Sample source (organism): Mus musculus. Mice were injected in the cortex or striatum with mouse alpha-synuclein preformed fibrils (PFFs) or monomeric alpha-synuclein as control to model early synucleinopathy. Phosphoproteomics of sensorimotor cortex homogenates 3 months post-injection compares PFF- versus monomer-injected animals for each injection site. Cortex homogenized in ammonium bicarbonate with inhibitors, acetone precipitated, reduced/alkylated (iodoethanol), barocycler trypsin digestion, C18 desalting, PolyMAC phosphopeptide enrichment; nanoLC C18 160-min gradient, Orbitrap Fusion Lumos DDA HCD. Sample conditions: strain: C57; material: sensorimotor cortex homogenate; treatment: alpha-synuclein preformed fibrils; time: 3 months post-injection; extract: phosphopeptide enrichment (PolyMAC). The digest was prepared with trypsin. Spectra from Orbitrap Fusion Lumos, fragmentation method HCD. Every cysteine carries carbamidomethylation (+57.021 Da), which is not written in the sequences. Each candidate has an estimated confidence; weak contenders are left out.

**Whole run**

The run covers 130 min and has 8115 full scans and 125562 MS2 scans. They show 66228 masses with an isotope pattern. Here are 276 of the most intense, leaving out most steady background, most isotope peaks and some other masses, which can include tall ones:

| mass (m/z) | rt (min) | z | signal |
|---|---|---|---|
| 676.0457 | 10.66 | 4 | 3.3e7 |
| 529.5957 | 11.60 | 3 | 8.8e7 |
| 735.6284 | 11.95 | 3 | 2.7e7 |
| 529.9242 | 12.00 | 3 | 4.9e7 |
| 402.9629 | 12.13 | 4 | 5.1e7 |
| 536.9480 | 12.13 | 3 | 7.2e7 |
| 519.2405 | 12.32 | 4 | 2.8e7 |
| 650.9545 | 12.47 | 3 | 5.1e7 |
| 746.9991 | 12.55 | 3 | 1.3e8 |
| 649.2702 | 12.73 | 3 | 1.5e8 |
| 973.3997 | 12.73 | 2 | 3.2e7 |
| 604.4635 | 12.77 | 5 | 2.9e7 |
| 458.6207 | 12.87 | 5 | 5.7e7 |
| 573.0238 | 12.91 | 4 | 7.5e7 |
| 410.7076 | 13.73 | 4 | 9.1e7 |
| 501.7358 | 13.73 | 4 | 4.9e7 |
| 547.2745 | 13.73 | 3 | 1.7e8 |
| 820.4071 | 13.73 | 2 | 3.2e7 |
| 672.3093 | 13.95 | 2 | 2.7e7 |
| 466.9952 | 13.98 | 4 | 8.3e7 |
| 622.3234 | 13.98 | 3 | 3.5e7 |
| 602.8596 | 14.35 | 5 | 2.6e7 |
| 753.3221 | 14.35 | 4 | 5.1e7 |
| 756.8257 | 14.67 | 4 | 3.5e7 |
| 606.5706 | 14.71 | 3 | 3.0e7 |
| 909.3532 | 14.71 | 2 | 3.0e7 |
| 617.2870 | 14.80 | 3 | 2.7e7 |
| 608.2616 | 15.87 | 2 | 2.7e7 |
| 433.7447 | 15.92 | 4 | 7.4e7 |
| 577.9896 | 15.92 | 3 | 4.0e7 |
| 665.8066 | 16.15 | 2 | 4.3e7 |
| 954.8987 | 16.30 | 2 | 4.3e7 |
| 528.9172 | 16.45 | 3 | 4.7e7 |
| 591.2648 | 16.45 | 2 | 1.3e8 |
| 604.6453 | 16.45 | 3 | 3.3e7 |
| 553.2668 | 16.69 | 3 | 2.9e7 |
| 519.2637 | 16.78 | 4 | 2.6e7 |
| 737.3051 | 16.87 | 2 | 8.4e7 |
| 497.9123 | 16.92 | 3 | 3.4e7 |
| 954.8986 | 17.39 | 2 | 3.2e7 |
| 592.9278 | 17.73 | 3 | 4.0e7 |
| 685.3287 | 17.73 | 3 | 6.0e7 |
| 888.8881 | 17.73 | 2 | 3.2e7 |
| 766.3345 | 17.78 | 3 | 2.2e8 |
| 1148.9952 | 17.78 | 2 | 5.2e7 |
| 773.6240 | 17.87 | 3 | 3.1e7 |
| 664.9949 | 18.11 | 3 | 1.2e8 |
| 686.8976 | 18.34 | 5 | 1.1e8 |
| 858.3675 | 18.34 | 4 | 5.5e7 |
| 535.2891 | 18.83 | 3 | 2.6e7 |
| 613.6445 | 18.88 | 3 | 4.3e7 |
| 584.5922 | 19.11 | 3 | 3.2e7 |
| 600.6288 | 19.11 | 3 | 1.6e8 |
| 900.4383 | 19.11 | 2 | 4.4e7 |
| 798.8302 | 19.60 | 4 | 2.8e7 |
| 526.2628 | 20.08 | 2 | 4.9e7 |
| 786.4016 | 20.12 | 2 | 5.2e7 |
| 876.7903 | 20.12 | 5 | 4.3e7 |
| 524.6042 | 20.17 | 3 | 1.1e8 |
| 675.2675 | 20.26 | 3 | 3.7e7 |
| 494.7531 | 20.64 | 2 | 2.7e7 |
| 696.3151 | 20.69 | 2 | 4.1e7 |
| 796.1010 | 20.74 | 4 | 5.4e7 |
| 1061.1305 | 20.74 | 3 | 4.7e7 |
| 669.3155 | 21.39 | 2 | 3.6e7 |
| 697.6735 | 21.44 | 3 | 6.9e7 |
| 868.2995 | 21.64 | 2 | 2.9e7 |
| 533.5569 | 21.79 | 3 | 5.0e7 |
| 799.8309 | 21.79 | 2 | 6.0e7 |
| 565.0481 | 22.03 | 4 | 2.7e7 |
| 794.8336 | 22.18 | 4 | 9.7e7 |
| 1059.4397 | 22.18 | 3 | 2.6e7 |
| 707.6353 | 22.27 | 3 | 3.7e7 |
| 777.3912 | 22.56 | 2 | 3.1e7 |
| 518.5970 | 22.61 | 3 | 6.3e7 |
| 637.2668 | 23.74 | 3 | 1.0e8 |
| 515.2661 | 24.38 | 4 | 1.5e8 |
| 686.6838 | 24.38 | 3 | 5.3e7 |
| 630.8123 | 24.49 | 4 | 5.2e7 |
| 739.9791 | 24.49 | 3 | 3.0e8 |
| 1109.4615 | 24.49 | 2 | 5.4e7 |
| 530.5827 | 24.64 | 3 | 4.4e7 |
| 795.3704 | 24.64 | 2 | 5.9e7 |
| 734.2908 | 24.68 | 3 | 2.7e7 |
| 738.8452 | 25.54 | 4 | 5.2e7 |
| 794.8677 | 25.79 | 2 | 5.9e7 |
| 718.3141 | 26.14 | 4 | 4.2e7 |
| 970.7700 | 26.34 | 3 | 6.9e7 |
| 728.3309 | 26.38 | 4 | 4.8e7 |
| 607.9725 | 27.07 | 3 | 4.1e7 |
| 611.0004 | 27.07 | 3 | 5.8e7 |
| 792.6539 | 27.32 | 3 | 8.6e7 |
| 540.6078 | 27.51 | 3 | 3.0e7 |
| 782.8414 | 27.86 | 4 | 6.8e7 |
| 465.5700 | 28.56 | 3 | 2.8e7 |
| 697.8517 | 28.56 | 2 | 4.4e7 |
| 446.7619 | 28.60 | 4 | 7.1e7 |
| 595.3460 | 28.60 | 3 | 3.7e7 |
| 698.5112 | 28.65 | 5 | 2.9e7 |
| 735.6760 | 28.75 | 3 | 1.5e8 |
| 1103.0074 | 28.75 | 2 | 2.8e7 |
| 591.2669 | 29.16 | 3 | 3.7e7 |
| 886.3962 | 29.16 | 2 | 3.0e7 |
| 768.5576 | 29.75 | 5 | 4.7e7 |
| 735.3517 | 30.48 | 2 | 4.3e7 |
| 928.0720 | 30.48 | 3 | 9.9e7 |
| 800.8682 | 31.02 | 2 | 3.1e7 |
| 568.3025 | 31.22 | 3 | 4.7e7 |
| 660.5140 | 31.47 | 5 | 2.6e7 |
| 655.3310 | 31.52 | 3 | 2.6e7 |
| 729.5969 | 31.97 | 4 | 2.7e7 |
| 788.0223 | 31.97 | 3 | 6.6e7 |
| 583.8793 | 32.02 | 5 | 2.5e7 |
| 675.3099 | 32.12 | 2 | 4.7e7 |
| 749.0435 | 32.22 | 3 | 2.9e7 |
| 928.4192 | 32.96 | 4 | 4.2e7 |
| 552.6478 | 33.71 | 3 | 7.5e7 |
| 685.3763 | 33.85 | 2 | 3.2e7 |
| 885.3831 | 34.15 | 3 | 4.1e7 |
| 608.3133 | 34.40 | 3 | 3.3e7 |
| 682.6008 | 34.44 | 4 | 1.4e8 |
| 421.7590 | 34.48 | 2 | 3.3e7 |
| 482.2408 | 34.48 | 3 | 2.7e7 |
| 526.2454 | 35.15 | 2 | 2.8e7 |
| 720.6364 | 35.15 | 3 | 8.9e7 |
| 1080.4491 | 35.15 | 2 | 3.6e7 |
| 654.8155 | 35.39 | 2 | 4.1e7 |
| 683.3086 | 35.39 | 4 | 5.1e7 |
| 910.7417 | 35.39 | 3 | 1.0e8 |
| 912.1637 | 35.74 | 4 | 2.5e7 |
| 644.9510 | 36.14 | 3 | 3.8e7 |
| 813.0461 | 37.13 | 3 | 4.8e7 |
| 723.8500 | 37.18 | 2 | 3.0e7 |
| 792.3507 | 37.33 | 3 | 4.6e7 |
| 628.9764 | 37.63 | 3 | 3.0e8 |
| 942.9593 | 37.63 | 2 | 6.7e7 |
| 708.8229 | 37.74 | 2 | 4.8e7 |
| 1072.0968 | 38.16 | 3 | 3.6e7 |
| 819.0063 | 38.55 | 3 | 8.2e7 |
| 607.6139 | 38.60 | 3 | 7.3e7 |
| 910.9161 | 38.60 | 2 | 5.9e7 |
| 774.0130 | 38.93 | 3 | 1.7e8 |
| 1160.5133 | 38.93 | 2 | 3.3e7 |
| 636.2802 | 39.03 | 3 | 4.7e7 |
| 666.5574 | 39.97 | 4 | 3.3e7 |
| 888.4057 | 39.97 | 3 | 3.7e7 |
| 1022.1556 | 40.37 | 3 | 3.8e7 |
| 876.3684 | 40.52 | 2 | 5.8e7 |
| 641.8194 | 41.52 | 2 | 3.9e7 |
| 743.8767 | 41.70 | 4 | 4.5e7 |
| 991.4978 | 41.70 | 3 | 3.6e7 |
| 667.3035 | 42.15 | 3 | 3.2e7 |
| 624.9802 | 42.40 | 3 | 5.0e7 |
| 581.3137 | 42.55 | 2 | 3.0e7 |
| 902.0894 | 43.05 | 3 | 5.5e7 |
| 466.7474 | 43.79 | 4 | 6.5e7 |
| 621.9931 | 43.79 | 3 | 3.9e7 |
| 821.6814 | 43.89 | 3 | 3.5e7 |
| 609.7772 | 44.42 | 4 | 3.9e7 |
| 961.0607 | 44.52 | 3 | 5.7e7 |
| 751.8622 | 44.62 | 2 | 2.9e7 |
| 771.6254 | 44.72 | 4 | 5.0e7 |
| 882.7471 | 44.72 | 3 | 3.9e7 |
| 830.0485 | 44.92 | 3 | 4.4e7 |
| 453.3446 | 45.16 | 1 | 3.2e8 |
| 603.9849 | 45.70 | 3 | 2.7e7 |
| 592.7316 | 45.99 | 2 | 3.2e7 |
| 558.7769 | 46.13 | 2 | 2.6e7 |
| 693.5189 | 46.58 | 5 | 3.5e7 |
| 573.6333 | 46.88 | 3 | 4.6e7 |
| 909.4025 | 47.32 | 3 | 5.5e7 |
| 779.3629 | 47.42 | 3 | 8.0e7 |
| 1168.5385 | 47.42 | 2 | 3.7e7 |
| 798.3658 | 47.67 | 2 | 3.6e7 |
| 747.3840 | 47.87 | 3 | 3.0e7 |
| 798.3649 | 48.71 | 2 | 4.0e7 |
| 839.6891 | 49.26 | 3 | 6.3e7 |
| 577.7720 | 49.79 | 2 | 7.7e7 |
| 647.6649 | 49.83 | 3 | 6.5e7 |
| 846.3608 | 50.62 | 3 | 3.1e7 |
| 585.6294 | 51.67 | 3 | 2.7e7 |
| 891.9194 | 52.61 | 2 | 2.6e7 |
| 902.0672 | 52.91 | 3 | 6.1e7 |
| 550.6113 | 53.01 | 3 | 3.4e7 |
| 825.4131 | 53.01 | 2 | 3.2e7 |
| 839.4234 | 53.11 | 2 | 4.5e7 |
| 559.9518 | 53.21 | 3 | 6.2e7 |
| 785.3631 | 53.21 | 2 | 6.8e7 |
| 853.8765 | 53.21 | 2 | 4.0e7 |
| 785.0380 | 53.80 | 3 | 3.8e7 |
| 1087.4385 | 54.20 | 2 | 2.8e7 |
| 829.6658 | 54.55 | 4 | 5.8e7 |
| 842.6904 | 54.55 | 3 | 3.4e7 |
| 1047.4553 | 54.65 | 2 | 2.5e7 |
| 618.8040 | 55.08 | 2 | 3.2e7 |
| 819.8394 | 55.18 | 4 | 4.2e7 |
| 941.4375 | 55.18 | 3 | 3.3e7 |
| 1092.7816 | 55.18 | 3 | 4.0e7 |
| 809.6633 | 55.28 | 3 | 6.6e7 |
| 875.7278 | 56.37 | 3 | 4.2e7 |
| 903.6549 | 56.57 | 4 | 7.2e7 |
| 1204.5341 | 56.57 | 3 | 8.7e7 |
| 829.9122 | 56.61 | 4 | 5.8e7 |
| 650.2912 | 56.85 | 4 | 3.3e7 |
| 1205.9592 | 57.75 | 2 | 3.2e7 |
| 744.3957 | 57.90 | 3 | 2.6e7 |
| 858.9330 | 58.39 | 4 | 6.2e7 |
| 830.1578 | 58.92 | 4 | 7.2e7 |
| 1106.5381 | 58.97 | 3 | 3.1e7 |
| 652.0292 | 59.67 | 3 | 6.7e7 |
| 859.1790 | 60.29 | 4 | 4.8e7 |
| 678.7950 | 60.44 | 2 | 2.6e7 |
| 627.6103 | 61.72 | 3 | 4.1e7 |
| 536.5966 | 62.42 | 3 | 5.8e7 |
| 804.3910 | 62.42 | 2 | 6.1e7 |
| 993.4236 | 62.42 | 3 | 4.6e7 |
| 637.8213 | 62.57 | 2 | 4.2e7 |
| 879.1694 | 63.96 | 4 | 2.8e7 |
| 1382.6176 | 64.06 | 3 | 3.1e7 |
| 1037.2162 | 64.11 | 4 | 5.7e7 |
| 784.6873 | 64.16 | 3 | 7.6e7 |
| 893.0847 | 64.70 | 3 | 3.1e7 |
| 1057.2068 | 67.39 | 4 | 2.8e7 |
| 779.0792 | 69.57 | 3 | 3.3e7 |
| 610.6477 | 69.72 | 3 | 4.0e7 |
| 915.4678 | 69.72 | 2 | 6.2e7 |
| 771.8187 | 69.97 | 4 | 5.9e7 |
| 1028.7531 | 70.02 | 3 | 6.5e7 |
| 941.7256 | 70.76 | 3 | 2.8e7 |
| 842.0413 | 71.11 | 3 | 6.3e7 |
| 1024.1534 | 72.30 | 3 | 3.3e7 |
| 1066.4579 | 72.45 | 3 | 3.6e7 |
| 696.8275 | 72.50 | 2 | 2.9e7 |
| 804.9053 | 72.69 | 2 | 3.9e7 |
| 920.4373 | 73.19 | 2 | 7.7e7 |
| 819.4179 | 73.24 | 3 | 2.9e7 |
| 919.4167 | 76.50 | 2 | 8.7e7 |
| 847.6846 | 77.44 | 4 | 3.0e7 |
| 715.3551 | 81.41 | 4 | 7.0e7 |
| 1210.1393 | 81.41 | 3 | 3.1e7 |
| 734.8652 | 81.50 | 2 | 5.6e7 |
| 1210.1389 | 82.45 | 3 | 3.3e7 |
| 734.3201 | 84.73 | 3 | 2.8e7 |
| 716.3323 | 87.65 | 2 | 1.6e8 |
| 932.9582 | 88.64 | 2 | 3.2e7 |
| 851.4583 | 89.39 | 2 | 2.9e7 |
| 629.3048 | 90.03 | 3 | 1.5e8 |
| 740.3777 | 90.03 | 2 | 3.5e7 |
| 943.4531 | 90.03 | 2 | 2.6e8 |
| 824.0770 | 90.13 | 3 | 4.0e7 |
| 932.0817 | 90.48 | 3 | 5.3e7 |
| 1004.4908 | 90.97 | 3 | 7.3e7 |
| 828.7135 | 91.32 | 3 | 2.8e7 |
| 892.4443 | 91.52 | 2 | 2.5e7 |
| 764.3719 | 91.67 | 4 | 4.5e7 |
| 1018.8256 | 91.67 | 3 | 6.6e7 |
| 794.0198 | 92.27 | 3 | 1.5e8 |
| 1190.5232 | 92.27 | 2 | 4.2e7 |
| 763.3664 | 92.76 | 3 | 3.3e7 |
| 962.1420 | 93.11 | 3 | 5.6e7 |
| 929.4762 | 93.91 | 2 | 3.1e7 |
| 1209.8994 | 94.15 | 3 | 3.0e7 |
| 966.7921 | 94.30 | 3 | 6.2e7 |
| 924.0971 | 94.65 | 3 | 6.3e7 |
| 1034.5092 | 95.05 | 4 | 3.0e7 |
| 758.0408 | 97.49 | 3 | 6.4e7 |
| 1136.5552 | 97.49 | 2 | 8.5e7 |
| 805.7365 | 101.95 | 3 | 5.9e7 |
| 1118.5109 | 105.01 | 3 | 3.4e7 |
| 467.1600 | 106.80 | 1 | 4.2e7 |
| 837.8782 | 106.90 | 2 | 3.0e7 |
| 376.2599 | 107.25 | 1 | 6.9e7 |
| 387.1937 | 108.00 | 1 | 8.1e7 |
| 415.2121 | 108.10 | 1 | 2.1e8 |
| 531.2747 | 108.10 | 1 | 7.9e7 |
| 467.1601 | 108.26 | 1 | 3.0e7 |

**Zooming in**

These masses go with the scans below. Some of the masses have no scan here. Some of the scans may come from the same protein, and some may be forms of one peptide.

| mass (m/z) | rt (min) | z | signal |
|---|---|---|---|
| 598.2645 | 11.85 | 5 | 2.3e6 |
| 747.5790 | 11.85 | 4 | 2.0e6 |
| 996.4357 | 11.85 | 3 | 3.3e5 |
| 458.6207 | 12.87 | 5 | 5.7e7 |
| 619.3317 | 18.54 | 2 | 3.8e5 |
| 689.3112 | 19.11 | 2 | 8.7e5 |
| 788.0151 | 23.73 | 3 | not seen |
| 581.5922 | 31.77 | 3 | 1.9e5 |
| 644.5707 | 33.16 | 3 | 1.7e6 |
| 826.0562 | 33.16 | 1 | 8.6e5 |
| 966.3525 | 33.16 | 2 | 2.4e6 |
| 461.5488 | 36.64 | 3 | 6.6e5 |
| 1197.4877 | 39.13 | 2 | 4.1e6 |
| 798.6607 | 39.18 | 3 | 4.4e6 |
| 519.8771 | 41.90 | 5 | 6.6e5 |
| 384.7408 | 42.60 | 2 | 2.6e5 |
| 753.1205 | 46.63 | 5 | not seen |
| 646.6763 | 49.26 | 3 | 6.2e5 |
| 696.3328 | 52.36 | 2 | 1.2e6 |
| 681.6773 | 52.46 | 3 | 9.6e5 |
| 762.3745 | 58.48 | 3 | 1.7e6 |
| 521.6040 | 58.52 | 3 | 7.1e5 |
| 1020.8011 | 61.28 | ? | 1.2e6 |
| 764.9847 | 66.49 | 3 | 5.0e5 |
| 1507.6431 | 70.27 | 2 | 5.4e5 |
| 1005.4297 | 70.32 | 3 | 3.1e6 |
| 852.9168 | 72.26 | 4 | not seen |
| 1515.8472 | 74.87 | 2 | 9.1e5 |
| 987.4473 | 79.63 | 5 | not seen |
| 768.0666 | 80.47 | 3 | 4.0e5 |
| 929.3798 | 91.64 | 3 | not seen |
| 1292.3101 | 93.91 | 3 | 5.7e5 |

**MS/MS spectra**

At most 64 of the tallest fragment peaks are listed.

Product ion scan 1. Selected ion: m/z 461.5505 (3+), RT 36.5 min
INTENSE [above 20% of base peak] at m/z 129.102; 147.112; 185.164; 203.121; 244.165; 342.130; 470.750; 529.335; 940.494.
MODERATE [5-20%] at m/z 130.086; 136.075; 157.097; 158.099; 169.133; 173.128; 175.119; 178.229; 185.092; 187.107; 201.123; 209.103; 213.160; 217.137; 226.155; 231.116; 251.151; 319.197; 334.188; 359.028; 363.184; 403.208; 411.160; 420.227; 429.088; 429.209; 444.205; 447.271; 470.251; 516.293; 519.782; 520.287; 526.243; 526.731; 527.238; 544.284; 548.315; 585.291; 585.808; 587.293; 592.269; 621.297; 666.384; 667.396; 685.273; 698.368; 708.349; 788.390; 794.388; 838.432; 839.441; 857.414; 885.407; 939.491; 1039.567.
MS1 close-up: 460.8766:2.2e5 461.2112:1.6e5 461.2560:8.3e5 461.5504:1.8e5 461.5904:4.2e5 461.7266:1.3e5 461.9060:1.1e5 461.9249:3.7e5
Fragment assignments: y1 at 147.112, y2 at 244.165, y5 at 585.291, y6 at 698.368, b2 at 185.092, b6 at 685.273, y1-H2O at 129.102, y1-NH3 at 130.086, y2-H2O at 226.155, b6-H3PO4 at 587.293, a2 at 157.097, internal-PVH at 334.188, internal-PED at 342.130, internal-PVHL at 447.271
Peptide: SPS(+79.97)PVHLPEDPK
Estimated confidence: 80%
Lower-ranked matches: S(+79.97)PSPVHLPEDPK [10%]
Protein: La-related protein 4B (Larp4b, Q6A0A2)

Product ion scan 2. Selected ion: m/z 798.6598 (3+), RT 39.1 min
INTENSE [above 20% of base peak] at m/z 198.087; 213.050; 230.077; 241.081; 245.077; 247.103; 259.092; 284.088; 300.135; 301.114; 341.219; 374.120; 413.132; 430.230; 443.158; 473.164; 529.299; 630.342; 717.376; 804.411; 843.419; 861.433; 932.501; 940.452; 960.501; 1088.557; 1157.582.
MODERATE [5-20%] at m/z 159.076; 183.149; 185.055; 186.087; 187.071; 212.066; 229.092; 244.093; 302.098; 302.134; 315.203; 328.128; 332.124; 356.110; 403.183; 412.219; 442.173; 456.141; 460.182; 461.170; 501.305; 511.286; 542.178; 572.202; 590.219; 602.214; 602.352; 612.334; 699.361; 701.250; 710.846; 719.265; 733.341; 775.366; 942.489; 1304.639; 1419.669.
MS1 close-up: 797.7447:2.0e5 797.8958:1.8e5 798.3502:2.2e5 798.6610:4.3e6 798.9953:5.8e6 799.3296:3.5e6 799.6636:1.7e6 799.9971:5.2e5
Fragment assignments: y2 at 247.103, b3 at 315.203, b4 at 430.230, b5 at 529.299, b6 at 630.342, b7 at 717.376, b8 at 804.411, b9 at 861.433, b10 at 960.501, b11 at 1088.557, y2-H2O at 229.092, y2-NH3 at 230.077, y3-NH3 at 301.114, y5-NH3 at 473.164, b4-H2O at 412.219, b5-H2O at 511.286, b6-H2O at 612.334, b9-H2O at 843.419, b10-H2O at 942.489, b12-H3PO4 at 1157.582, b13-H3PO4 at 1304.639, b14-H3PO4 at 1419.669, a5 at 501.305, a6 at 602.352, a10 at 932.501, internal-EG-CO at 159.076, internal-AN at 186.087, internal-EG at 187.071, internal-EE-H2O at 241.081, internal-GDA at 244.093, internal-DE at 245.077, internal-EE at 259.092, internal-EGD-H2O at 284.088, internal-EGD at 302.098, internal-VSD at 302.134, internal-DEE-H2O at 356.110, internal-DEE at 374.120, internal-SDVT at 403.183
Peptide: KVSDVTSSGVQS(+79.97)FDEEEGDANN
Estimated confidence: 99%
Protein: Protein FAM131B (Fam131b, Q3TY60)

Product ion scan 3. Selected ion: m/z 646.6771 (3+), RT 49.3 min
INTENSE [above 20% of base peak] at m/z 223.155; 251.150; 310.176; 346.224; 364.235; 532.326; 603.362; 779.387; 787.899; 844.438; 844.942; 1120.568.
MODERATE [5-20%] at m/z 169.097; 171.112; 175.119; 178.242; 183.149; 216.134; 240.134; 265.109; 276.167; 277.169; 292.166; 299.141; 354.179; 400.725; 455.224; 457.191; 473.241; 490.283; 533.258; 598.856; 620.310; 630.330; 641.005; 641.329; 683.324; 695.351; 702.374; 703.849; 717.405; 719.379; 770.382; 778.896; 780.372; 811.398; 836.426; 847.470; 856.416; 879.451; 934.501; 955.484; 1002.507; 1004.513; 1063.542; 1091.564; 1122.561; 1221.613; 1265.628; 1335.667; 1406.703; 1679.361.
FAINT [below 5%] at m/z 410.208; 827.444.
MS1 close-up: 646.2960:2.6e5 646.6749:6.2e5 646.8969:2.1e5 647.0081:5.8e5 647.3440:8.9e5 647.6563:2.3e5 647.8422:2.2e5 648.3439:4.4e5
Fragment assignments: y2 at 310.176, y3 at 473.241, y4 at 620.310, y5 at 719.379, y6 at 847.470, y7 at 934.501, y8 at 1063.542, y9 at 1120.568, y10 at 1221.613, y11 at 1335.667, y12 at 1406.703, y12^2 at 703.849, y14^2 at 787.899, y15^2 at 844.438, b2 at 251.150, b3 at 364.235, b5 at 532.326, b6 at 603.362, b7 at 717.405, b10 at 1004.513, b11 at 1091.564, y2-H2O at 292.166, y12-NH3^2 at 695.351, y14-H2O^2 at 778.896, y14-NH3^2 at 779.387, b3-H2O at 346.224, b8-H2O^2 at 400.725, a2 at 223.155, prec-NH3^3 at 641.005, internal-PA at 169.097, internal-SK at 216.134, internal-PAA at 240.134, internal-PAAN at 354.179, internal-VFY at 410.208, internal-PAANT at 455.224, y15^2 M+1 at 844.942
Peptide: HLIPAANTGESKVFYYK
Estimated confidence: 99%
Protein: 14-3-3 protein epsilon (Ywhae, P62259)

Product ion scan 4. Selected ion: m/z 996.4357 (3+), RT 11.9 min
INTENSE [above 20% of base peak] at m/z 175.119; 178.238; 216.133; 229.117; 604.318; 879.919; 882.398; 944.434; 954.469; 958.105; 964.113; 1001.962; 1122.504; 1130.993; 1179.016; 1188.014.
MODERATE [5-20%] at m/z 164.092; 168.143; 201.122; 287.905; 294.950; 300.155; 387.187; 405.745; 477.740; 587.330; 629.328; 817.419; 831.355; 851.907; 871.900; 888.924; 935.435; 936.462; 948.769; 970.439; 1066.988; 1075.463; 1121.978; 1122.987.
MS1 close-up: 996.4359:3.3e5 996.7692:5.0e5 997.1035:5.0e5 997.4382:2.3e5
Fragment assignments: y1 at 175.119, y6 at 587.330, y8 at 817.419, y9 at 954.469, y9^2 at 477.740, y11^2 at 604.318, b2 at 229.117, b3 at 300.155, b4 at 387.187, b6 at 629.328, y9-H2O at 936.462, y17-H3PO4^2 at 879.919, y18-H3PO4^2 at 944.434, y19-H3PO4^2 at 1001.962, y21-H3PO4^2 at 1130.993, y22-H3PO4^2 at 1188.014, a2 at 201.122, internal-SK at 216.133
Peptide: IDASKNEEDEGHSNSS(+79.97)PRHTEAAAAQR
Estimated confidence: 85%
Lower-ranked matches: IDASKNEEDEGHS(+79.97)NSSPRHTEAAAAQR [10%]; IDASKNEEDEGHSNS(+79.97)SPRHTEAAAAQR [5%]
Protein: Heterogeneous nuclear ribonucleoprotein D0 (Hnrnpd, Q60668)

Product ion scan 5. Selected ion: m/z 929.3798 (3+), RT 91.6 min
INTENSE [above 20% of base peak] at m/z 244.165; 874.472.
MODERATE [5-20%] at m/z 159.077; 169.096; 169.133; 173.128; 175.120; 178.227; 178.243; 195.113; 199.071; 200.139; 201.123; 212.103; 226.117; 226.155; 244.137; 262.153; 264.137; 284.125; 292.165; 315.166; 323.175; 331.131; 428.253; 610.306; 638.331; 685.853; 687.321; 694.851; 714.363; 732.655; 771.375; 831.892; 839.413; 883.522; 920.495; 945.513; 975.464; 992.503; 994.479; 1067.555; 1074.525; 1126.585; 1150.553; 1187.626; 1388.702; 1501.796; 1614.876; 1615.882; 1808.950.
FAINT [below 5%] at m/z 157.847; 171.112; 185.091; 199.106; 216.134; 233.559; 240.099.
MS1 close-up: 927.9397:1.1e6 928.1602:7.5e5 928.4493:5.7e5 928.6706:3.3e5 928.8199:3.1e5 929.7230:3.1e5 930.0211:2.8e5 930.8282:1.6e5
Fragment assignments: no ion series assigned
Peptide: no reliable match

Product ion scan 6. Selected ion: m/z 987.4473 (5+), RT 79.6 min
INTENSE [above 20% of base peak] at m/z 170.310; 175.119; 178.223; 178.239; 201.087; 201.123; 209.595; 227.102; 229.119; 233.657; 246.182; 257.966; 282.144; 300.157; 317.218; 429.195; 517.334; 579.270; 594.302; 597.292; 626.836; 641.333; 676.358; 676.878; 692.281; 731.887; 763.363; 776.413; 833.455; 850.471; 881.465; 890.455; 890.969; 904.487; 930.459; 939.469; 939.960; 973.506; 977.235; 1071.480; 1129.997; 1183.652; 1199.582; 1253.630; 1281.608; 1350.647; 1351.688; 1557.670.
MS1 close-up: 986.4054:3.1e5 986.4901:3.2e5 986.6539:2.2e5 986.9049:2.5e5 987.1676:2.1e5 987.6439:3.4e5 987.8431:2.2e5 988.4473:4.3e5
Fragment assignments: no ion series assigned
Peptide: not identified

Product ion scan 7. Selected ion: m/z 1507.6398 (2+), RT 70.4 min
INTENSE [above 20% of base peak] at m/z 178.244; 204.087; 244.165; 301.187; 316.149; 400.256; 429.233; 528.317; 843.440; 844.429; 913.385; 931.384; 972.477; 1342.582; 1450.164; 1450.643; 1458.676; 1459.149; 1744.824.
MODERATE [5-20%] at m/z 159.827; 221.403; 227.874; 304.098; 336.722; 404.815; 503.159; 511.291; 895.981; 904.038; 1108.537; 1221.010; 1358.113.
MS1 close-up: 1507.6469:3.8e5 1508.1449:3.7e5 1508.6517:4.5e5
Fragment assignments: y2 at 244.165, y3 at 301.187, y4 at 400.256, y5 at 528.317, y7 at 843.440, y8 at 972.477, b3 at 316.149, b4 at 429.233, b8 at 931.384, y5-NH3 at 511.291, y12-H3PO4 at 1342.582, b8-H2O at 913.385, internal-EDEE at 503.159
Peptide: SDLIEDEELEDTGKGS(+79.97)EDEWEQVGPK
Estimated confidence: 90%
Protein: Ubiquitin carboxyl-terminal hydrolase 10 (Usp10, P52479)

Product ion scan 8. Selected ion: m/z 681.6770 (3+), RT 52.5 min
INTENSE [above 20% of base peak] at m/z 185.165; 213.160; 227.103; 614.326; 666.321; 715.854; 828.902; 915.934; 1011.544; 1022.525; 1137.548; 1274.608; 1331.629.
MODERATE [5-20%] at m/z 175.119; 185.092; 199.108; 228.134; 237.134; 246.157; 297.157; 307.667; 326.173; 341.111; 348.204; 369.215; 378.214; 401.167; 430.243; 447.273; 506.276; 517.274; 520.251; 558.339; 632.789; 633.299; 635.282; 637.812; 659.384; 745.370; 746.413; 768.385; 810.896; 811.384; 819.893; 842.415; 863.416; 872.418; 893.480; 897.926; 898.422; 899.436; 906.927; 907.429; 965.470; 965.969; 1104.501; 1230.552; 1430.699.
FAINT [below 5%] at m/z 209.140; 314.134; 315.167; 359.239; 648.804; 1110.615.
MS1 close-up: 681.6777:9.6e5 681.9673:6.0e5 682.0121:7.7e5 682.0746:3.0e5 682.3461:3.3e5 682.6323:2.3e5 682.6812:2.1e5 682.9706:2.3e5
Fragment assignments: y1 at 175.119, y2 at 246.157, y3 at 359.239, y5 at 558.339, y6 at 659.384, y7 at 746.413, y8 at 893.480, y9 at 1022.525, y10 at 1137.548, y11 at 1274.608, y11^2 at 637.812, y12 at 1331.629, y12^2 at 666.321, y13 at 1430.699, y13^2 at 715.854, y15^2 at 828.902, y16^2 at 872.418, y17^2 at 915.934, y18^2 at 965.470, b2 at 213.160, b17^2 at 899.436, y15-H2O^2 at 819.893, y16-H2O^2 at 863.416, y17-H2O^2 at 906.927, y17-NH3^2 at 907.429, b4-H2O at 369.215, a2 at 185.165, internal-SP at 185.092, internal-PE-CO at 199.108, internal-PE at 227.103, internal-SPE at 314.134, internal-PEV at 326.173, internal-SSPE at 401.167, internal-PEVGH at 520.251, internal-PEVGHD at 635.282, y18^2 M+1 at 965.969
Peptide: LVSSPEVGHDEFSTQALAR
Estimated confidence: 99%
Protein: Spectrin beta chain (Sptbn2, Q68FG2)

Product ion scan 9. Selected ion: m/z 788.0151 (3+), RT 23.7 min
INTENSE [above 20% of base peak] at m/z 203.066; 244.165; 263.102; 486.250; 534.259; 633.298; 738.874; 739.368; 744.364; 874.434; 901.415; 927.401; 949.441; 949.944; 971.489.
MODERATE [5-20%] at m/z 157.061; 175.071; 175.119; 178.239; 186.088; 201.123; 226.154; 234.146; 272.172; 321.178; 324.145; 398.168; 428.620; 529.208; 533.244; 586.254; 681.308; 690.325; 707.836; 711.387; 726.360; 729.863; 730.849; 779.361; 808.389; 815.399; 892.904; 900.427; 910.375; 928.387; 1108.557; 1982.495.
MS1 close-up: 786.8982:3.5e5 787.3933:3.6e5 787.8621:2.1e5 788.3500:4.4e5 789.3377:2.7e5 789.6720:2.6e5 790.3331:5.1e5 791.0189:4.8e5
Fragment assignments: y1 at 175.119, y5 at 534.259, y8 at 874.434, y9 at 971.489, y9^2 at 486.250, y10 at 1108.557, y17^2 at 949.441, b2 at 203.066, a2 at 175.071, internal-DPGQ at 398.168, y17^2 M+1 at 949.944
Peptide: SDFDPGQDTYQHPPKDSSGQR
Estimated confidence: 90%
Protein: Aconitate hydratase, mitochondrial (Aco2, Q99KI0)

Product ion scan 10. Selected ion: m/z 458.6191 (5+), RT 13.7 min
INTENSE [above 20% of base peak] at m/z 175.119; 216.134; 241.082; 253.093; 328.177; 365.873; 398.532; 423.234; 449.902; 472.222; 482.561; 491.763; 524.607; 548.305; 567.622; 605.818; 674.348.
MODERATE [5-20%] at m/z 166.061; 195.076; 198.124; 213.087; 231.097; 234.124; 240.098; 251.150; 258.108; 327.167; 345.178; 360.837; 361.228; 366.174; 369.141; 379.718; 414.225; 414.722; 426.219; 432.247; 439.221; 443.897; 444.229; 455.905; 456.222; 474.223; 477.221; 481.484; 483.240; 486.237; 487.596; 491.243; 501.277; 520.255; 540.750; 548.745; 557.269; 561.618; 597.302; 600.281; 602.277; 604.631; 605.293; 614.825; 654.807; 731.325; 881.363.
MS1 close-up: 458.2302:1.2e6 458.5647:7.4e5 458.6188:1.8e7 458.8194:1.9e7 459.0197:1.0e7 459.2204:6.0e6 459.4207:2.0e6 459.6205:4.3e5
Fragment assignments: no ion series assigned
Peptide: no reliable match

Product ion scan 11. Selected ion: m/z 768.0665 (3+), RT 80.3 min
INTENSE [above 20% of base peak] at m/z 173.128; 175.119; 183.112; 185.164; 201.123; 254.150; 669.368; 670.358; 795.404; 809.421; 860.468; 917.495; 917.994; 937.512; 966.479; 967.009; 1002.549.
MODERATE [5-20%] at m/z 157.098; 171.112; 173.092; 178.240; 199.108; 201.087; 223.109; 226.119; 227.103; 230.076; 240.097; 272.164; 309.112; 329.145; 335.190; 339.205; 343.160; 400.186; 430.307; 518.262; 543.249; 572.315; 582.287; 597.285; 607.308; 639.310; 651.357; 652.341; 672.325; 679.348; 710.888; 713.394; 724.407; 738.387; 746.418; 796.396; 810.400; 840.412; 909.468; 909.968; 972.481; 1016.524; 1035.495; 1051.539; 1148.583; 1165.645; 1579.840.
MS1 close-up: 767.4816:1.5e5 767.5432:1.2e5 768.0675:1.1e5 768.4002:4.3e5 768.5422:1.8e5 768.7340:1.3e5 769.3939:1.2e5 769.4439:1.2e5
Fragment assignments: y1 at 175.119, y5 at 572.315, y6 at 669.368, y6^2 at 335.190, y9 at 1035.495, y9^2 at 518.262, y10 at 1148.583, y14^2 at 795.404, y16^2 at 909.468, y17^2 at 966.479, y19^2 at 1051.539, b2 at 201.123, b3 at 272.164, b7 at 713.394, y6-H2O at 651.357, y6-NH3 at 652.341, y7-H3PO4 at 738.387, y8-H3PO4 at 809.421, y9-H3PO4 at 937.512, y13-H3PO4^2 at 710.888, y14-H3PO4^2 at 746.418, y16-H3PO4^2 at 860.468, y17-H3PO4^2 at 917.495, y19-H3PO4^2 at 1002.549, b2-H2O at 183.112, b3-H2O at 254.150, b6-H2O at 582.287, a2 at 173.128, internal-AV at 171.112, internal-TA at 173.092, internal-AE at 201.087, internal-ND at 230.076, internal-VND at 329.145, internal-NDI at 343.160, internal-AVND at 400.186, y16^2 M+1 at 909.968, y17-H3PO4^2 M+1 at 917.994
Peptide: VTAVNDIAEQLLKAS(+79.97)PPGKDR
Estimated confidence: 99%
Protein: Spectrin beta chain (Sptbn2, Q68FG2)

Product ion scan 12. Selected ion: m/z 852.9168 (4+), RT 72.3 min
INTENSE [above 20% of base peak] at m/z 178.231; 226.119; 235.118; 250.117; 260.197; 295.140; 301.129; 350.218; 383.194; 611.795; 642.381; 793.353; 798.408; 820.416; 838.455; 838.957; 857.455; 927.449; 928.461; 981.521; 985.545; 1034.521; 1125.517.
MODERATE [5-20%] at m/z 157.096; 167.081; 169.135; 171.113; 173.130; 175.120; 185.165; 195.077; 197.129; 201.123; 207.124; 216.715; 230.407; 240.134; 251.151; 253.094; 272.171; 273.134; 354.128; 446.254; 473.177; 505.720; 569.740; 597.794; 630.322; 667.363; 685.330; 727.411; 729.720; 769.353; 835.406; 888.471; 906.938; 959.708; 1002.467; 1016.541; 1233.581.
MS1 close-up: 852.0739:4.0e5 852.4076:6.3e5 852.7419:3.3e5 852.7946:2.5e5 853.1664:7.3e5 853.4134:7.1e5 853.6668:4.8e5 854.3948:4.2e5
Fragment assignments: y2 at 260.197, y4 at 446.254, y6 at 642.381, y15^2 at 838.455, b3 at 350.218, b6 at 685.330, b7 at 798.408, b8 at 927.449, b10-H3PO4 at 1125.517, b11-H3PO4^2 at 611.795, a2 at 185.165, internal-GEVP at 383.194, internal-HYGD at 473.177
Peptide: VLHYGDLEES(+79.97)PQGEVPHDSLQDKLPVADIK
Estimated confidence: 90%
Protein: Engulfment and cell motility protein 1 (Elmo1, Q8BPU7)

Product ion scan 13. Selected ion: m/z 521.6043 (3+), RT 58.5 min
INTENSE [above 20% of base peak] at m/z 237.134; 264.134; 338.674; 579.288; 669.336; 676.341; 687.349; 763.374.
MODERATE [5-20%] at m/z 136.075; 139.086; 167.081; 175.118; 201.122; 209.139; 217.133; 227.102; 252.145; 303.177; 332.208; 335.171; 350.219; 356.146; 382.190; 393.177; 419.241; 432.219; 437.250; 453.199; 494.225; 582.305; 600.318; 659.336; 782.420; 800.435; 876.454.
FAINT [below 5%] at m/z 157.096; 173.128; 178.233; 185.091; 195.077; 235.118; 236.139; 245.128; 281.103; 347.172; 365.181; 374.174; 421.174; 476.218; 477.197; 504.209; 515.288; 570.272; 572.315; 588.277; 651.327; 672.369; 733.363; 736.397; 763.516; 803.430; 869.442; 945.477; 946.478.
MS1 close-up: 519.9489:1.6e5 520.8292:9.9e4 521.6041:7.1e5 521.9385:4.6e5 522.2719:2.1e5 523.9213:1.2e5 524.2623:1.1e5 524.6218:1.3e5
Fragment assignments: y1 at 175.118, y2 at 303.177, y3 at 432.219, y4 at 579.288, y5 at 676.341, y5^2 at 338.674, y6 at 763.374, y6^2 at 382.190, y7 at 876.454, b2 at 237.134, b3 at 350.219, b4 at 437.250, b5 at 600.318, b6 at 687.349, b7 at 800.435, y8-H2O at 945.477, b3-H2O at 332.208, b4-H2O at 419.241, b5-H2O at 582.305, b6-H2O at 669.336, b6-H2O^2 at 335.171, b7-H2O at 782.420, a2 at 209.139, a5 at 572.315, internal-SP-CO at 157.096, internal-SP-H2O at 167.081, internal-IS-CO at 173.128, internal-SP at 185.091, internal-IS at 201.122, internal-PF-CO at 217.133, internal-PF at 245.128, imm. Y at 136.075, y8-H2O M+1 at 946.478
Peptide: HVISYSLSPFEQR
Estimated confidence: 99%
Protein: Cytochrome b-c1 complex subunit 8 (Uqcrq, Q9CQ69)

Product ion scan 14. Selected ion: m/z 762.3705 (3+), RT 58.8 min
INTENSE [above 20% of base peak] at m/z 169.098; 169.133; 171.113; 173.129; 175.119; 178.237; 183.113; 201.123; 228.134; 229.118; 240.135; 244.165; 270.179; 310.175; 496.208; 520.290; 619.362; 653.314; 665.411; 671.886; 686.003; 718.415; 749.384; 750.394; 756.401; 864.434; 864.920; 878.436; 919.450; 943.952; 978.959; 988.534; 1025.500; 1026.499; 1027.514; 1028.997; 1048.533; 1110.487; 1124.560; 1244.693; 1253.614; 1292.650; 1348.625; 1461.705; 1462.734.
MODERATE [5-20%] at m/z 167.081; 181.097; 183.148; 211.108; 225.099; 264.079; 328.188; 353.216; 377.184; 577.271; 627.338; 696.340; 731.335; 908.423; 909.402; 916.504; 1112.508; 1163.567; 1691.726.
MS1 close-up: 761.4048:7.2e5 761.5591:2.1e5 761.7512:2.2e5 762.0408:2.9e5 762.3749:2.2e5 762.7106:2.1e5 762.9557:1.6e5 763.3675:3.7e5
Fragment assignments: no ion series assigned
Peptide: unassigned

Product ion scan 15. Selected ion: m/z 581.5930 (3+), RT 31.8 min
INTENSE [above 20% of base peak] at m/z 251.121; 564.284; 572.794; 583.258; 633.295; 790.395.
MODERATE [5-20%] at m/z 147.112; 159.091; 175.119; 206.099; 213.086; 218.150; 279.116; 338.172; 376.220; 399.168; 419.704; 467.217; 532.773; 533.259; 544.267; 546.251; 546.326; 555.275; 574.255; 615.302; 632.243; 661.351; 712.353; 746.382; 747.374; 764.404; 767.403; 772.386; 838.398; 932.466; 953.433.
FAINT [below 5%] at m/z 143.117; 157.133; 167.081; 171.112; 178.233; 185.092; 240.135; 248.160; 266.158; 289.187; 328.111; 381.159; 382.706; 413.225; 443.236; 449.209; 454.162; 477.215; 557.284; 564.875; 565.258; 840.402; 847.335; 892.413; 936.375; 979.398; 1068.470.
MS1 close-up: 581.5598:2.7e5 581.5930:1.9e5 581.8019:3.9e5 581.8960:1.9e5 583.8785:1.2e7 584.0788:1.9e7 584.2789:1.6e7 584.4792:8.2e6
Fragment assignments: y1 at 147.112, y2 at 248.160, b2 at 266.158, b9 at 953.433, b9^2 at 477.215
Peptide: KHSLEGDEGS(+79.97)DFITK
Estimated confidence: 50%
Lower-ranked matches: KHS(+79.97)LEGDEGSDFITK [35%]
Protein: Gamma-taxilin (Txlng, Q8BHN1)

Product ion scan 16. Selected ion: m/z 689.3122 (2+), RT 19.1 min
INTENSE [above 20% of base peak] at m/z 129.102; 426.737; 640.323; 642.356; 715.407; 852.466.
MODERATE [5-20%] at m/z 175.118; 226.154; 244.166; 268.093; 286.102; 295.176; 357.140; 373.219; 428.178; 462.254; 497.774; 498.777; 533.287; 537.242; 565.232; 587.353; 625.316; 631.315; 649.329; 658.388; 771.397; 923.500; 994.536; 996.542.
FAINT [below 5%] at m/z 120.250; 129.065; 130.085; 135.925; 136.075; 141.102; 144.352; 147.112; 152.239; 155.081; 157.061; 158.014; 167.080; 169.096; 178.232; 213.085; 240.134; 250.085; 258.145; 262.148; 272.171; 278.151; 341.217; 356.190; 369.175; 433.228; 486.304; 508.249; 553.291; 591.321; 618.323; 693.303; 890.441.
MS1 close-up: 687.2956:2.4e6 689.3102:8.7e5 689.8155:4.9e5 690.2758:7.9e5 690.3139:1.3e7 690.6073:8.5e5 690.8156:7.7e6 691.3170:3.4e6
Fragment assignments: y1 at 175.118, y3 at 373.219, y4 at 486.304, y5 at 587.353, y6 at 658.388, y7 at 715.407, y8 at 852.466, y8^2 at 426.737, y9 at 923.500, y9^2 at 462.254, y10 at 994.536, y10^2 at 497.774, y3-NH3 at 356.190, y11-H2O^2 at 553.291, b2-H3PO4 at 157.061, b3-H3PO4 at 286.102, b4-H3PO4 at 357.140, b5-H3PO4 at 428.178, b6-H3PO4 at 565.232, prec-H3PO4^2 at 640.323, internal-GA at 129.065
Peptide: SS(+79.97)EAAHGATLPTR
Estimated confidence: 55%
Lower-ranked matches: S(+79.97)SEAAHGATLPTR [45%]
Protein: Spectrin beta chain (Sptbn2, Q68FG2)

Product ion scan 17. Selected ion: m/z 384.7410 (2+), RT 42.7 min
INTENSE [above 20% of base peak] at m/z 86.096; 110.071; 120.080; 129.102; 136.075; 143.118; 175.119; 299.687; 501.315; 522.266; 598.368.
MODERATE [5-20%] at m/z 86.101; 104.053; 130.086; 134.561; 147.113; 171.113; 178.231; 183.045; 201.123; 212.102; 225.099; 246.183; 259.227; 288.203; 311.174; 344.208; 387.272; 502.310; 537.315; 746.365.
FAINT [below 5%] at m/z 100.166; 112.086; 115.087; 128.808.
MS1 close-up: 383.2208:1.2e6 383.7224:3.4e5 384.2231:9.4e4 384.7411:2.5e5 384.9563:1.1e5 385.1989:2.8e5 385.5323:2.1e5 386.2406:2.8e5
Fragment assignments: y1 at 175.119, y2 at 288.203, y3 at 387.272, y4 at 501.315, y5 at 598.368, y5^2 at 299.687, b2 at 171.113, a2 at 143.118, internal-PN at 212.102, internal-PNV at 311.174, imm. L/I at 86.096, imm. R-NH3 at 112.086
Peptide: GIPNVLR
Estimated confidence: 90%
Protein: Cytochrome b-c1 complex subunit 8 (Uqcrq, Q9CQ69)

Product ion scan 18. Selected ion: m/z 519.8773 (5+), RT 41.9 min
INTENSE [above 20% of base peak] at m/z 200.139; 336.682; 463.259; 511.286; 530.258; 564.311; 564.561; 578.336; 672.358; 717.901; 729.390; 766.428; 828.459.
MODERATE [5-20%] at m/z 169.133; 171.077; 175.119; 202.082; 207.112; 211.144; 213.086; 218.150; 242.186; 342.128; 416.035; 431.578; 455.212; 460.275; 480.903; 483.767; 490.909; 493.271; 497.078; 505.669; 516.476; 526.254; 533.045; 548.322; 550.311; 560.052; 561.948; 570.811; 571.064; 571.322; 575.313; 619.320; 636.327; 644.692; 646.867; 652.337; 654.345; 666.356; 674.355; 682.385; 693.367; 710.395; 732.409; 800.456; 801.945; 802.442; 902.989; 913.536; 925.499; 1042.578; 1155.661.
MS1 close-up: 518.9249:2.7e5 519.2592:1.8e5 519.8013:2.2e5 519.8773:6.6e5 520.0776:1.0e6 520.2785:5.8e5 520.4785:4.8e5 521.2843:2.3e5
Fragment assignments: y2 at 218.150, y4 at 460.275, y5 at 575.313, y6 at 672.358, y6^2 at 336.682, y7 at 800.456, y8 at 913.536, y9 at 1042.578, y10 at 1155.661, y10^2 at 578.336, y11^2 at 646.867, y11^3 at 431.578, y12^2 at 682.385, y13^2 at 717.901, y14^2 at 766.428, y14^3 at 511.286, y15^2 at 801.945, y18^3 at 644.692, y23^5 at 505.669, b2 at 200.139, b14^3 at 480.903, b19^3 at 674.355, y6-H2O at 654.345, b10-H3PO4^2 at 483.767, prec-NH3^5 at 516.476, internal-SN at 202.082, internal-PD at 213.086, internal-IK at 242.186, internal-PDE at 342.128, internal-PDEL at 455.212, internal-PDELA at 526.254, internal-PAAHLE at 619.320, y15^2 M+1 at 802.442
Peptide: AKTS(+79.97)PVKSNAPAAHLEIKPDELAK
Estimated confidence: 70%
Lower-ranked matches: AKT(+79.97)SPVKSNAPAAHLEIKPDELAK [15%]; AKTSPVKS(+79.97)NAPAAHLEIKPDELAK [15%]
Protein: SPATS2-like protein (Spats2l, Q91WJ7)

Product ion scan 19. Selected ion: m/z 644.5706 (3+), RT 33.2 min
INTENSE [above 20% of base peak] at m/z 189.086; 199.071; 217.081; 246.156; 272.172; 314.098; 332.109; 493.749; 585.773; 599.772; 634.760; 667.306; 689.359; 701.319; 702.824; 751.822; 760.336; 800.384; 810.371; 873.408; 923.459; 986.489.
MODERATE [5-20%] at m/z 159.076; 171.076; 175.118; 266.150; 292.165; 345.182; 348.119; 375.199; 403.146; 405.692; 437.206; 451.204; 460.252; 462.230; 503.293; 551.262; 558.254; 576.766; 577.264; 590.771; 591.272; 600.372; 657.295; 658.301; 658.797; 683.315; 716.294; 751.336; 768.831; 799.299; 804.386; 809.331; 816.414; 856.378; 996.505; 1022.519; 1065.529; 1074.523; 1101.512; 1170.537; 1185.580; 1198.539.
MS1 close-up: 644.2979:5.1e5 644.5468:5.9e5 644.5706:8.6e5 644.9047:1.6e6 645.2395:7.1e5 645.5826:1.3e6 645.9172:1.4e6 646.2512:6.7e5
Fragment assignments: y1 at 175.118, y2 at 246.156, y3 at 375.199, y4 at 503.293, y6 at 689.359, y6^2 at 345.182, y7 at 804.386, b2 at 217.081, b3 at 332.109, b4 at 403.146, y8-H3PO4 at 873.408, y8-H3PO4^2 at 437.206, y9-H3PO4 at 986.489, y9-H3PO4^2 at 493.749, y10-H3PO4 at 1101.512, y10-H3PO4^2 at 551.262, y11-H3PO4^2 at 634.760, y12-H3PO4^2 at 716.294, y14-H3PO4^2 at 809.331, b2-H2O at 199.071, b3-H2O at 314.098, a2 at 189.086
Peptide: DTDAYS(+79.97)DLS(+79.97)DGEKEAR
Estimated confidence: 98%
Protein: Protein FAM131B (Fam131b, Q3TY60)

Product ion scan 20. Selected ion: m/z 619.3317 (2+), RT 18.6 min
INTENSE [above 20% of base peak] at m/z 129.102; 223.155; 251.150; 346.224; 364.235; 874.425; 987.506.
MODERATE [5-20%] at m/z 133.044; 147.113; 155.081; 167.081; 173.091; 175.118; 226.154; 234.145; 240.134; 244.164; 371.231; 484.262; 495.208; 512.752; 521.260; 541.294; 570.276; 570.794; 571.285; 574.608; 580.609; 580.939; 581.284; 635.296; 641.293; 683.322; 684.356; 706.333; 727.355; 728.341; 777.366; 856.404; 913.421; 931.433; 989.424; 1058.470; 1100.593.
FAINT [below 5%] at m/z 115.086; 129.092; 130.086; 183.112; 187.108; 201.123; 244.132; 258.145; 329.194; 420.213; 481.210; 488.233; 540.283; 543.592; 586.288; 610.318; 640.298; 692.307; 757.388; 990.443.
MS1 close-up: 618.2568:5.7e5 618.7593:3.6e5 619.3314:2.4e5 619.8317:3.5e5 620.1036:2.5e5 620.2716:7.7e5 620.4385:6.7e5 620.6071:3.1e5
Against scan 3, this peptide measures about 700.36 Da lighter. Shared peaks include scan 3's b2 and b3. Shifted by that mass: scan 3's y6 to 147.113 (y1 here), y7 to 234.145 (y2 here), y9 to 420.213 (y4 here), y10 to 521.260 (y5 here), y11 to 635.296 (y6 here).
Fragment assignments: y1 at 147.113, y2 at 234.145, y4 at 420.213, y5 at 521.260, y6 at 635.296, y7 at 706.333, y8 at 777.366, y9 at 874.425, y10 at 987.506, y11 at 1100.593, b2 at 251.150, b3 at 364.235, y1-H2O at 129.102, y1-NH3 at 130.086, y9-H2O at 856.404, b3-H2O at 346.224, a2 at 223.155, prec-H2O^2 at 610.318, internal-PAA at 240.134
Peptide: HLIPAANTGESK
Estimated confidence: 99%
Protein: 14-3-3 protein epsilon (Ywhae, P62259)

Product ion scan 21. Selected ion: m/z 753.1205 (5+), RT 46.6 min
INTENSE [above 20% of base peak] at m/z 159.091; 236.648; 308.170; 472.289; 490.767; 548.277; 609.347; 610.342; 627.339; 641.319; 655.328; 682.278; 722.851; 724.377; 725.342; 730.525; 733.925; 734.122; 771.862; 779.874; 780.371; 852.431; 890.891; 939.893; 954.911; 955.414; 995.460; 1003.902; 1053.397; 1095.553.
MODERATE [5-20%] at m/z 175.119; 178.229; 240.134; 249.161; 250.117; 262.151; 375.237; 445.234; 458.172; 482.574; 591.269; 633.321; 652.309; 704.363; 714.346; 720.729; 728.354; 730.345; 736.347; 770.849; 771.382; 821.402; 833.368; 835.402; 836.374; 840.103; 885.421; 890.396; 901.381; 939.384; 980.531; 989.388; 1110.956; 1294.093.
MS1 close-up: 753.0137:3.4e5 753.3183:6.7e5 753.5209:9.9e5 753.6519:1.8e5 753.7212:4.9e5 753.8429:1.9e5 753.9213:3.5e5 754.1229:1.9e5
Fragment assignments: y1 at 175.119, y2 at 262.151, y3 at 375.237, y4 at 472.289, y4^2 at 236.648, y5 at 609.347, y6 at 724.377, y7 at 852.431, y8 at 980.531, y8^2 at 490.767, y9 at 1095.553, y9^2 at 548.277, y10^2 at 641.319, y11^2 at 722.851, y12^2 at 779.874, b3 at 308.170, b4 at 445.234, b8^2 at 458.172, y7-NH3 at 835.402, y11-NH3^2 at 714.346, y14-NH3^2 at 885.421, b17-H3PO4^2 at 939.384, b18-H3PO4^2 at 1003.902, imm. W at 159.091, y12^2 M+1 at 780.371, b17-H3PO4^2 M+1 at 939.893
Peptide: IGHHSTS(+79.97)DDSSAYRS(+79.97)VDEVNYWDKQDHPISR
Estimated confidence: 15%
Lower-ranked matches: IGHHSTS(+79.97)DDS(+79.97)SAYRSVDEVNYWDKQDHPISR [15%]; IGHHSTS(+79.97)DDSS(+79.97)AYRSVDEVNYWDKQDHPISR [10%]; IGHHSTS(+79.97)DDSSAY(+79.97)RSVDEVNYWDKQDHPISR [5%]
Protein: 2-oxoisovalerate dehydrogenase subunit alpha, mitochondrial (Bckdha, P50136), if the peptide is right

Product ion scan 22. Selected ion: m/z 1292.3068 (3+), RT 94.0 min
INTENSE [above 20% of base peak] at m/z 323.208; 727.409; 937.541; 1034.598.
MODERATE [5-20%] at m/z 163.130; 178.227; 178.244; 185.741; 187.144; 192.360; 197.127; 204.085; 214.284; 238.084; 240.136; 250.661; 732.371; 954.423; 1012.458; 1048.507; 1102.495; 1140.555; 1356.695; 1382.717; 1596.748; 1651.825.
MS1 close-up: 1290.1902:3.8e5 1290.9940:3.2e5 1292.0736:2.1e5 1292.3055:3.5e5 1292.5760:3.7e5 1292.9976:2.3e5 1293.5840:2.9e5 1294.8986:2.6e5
Fragment assignments: y8 at 727.409, y10 at 937.541, y11 at 1034.598, y26^2 at 1356.695, internal-PPK at 323.208
Peptide: FTSSQTQSPTPPKPPS(+79.97)PSFELGLSNFPPLPGAAGNLK as its M+1 isotope
Estimated confidence: 20%
Lower-ranked matches: FTSSQTQSPTPPKPPSPSFELGLS(+79.97)NFPPLPGAAGNLK as its M+1 isotope [5%]; FTSSQTQS(+79.97)PTPPKPPSPSFELGLSNFPPLPGAAGNLK as its M+1 isotope [5%]; FTSSQTQSPTPPKPPSPS(+79.97)FELGLSNFPPLPGAAGNLK as its M+1 isotope [5%]
Protein: La-related protein 4B (Larp4b, Q6A0A2), if the peptide is right

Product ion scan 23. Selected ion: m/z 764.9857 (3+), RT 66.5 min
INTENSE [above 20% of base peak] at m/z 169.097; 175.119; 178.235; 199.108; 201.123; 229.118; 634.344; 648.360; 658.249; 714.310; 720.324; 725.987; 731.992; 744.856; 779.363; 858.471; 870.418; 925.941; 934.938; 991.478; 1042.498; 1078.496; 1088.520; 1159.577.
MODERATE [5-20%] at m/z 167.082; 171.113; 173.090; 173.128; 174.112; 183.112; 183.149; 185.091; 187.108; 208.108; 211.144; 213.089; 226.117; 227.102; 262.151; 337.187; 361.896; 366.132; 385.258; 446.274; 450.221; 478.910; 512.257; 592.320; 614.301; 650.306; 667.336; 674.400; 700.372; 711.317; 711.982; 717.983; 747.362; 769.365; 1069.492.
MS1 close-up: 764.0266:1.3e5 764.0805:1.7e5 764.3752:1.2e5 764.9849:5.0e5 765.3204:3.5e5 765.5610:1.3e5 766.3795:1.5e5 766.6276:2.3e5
Fragment assignments: y1 at 175.119, y2 at 262.151, y4 at 446.274, y6 at 634.344, y9 at 991.478, y13^2 at 744.856, b2 at 229.118, y10-H2O at 1088.520, y14-H3PO4^2 at 779.363, a2 at 201.123
Peptide: DLES(+79.97)LS(+79.97)PREDPEMSTALSR
Estimated confidence: 90%
Protein: Protein FAM131B (Fam131b, Q3TY60)

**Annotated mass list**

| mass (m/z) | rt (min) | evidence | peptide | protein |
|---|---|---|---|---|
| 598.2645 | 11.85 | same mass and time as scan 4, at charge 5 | IDASKNEEDEGHSNSS(+79.97)PRHTEAAAAQR (site uncertain) | Hnrnpd |
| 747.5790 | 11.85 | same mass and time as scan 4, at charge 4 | IDASKNEEDEGHSNSS(+79.97)PRHTEAAAAQR (site uncertain) | Hnrnpd |
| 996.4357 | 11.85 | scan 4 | IDASKNEEDEGHSNSS(+79.97)PRHTEAAAAQR (site uncertain) | Hnrnpd |
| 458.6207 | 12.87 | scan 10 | not assigned | - |
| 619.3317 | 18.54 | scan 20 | HLIPAANTGESK | Ywhae |
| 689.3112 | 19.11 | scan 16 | SS(+79.97)EAAHGATLPTR (site uncertain) | Sptbn2 |
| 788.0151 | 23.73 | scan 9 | SDFDPGQDTYQHPPKDSSGQR | Aco2 |
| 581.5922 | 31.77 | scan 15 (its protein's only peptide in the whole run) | KHSLEGDEGS(+79.97)DFITK (site uncertain) | Txlng (rests on one peptide) |
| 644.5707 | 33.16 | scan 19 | DTDAYS(+79.97)DLS(+79.97)DGEKEAR | Fam131b |
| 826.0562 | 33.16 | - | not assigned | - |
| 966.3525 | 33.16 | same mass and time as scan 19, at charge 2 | DTDAYS(+79.97)DLS(+79.97)DGEKEAR | Fam131b |
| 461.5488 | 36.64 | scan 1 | SPS(+79.97)PVHLPEDPK (site uncertain) | Larp4b |
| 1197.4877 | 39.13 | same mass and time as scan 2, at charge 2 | KVSDVTSSGVQS(+79.97)FDEEEGDANN | Fam131b |
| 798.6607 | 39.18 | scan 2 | KVSDVTSSGVQS(+79.97)FDEEEGDANN | Fam131b |
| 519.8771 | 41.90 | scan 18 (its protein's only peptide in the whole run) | AKTS(+79.97)PVKSNAPAAHLEIKPDELAK (site uncertain) | Spats2l (rests on one peptide) |
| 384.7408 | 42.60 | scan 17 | GIPNVLR | Uqcrq |
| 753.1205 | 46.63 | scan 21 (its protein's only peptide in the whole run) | IGHHSTS(+79.97)DDSSAYRS(+79.97)VDEVNYWDKQDHPISR (only a guess) | Bckdha, if the peptide is right (rests on one peptide) |
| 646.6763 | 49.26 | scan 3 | HLIPAANTGESKVFYYK | Ywhae |
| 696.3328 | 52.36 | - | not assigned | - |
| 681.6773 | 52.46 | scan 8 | LVSSPEVGHDEFSTQALAR | Sptbn2 |
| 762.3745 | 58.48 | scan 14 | not assigned | - |
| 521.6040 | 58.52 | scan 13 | HVISYSLSPFEQR | Uqcrq |
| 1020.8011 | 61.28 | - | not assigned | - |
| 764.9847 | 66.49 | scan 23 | DLES(+79.97)LS(+79.97)PREDPEMSTALSR | Fam131b |
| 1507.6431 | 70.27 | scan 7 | SDLIEDEELEDTGKGS(+79.97)EDEWEQVGPK | Usp10 |
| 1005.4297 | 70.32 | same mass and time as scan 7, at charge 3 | SDLIEDEELEDTGKGS(+79.97)EDEWEQVGPK | Usp10 |
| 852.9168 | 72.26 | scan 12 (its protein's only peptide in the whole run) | VLHYGDLEES(+79.97)PQGEVPHDSLQDKLPVADIK | Elmo1 (rests on one peptide) |
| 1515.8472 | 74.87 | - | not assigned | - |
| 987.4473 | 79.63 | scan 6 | not assigned | - |
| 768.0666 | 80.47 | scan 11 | VTAVNDIAEQLLKAS(+79.97)PPGKDR | Sptbn2 |
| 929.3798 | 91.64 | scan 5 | not assigned | - |
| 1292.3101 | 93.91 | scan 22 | FTSSQTQSPTPPKPPS(+79.97)PSFELGLSNFPPLPGAAGNLK as its M+1 isotope (only a guess) | Larp4b, if the peptide is right |

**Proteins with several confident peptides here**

- Scans 2, 19 and 23: 3 peptides of Protein FAM131B (Fam131b, Q3TY60). These scans cover residues 109-124 and 292-332 of its 332 residues.
- Scans 3 and 20: 2 peptides of 14-3-3 protein epsilon (Ywhae, P62259). These scans cover residues 107-123 of its 255 residues.
- Scans 8, 11 and 16: 3 peptides of Spectrin beta chain (Sptbn2, Q68FG2). These scans cover residues 769-787, 908-928 and 2199-2211 of its 2388 residues.
- Scans 13 and 17: 2 peptides of Cytochrome b-c1 complex subunit 8 (Uqcrq, Q9CQ69). These scans cover residues 13-25 and 34-40 of its 82 residues.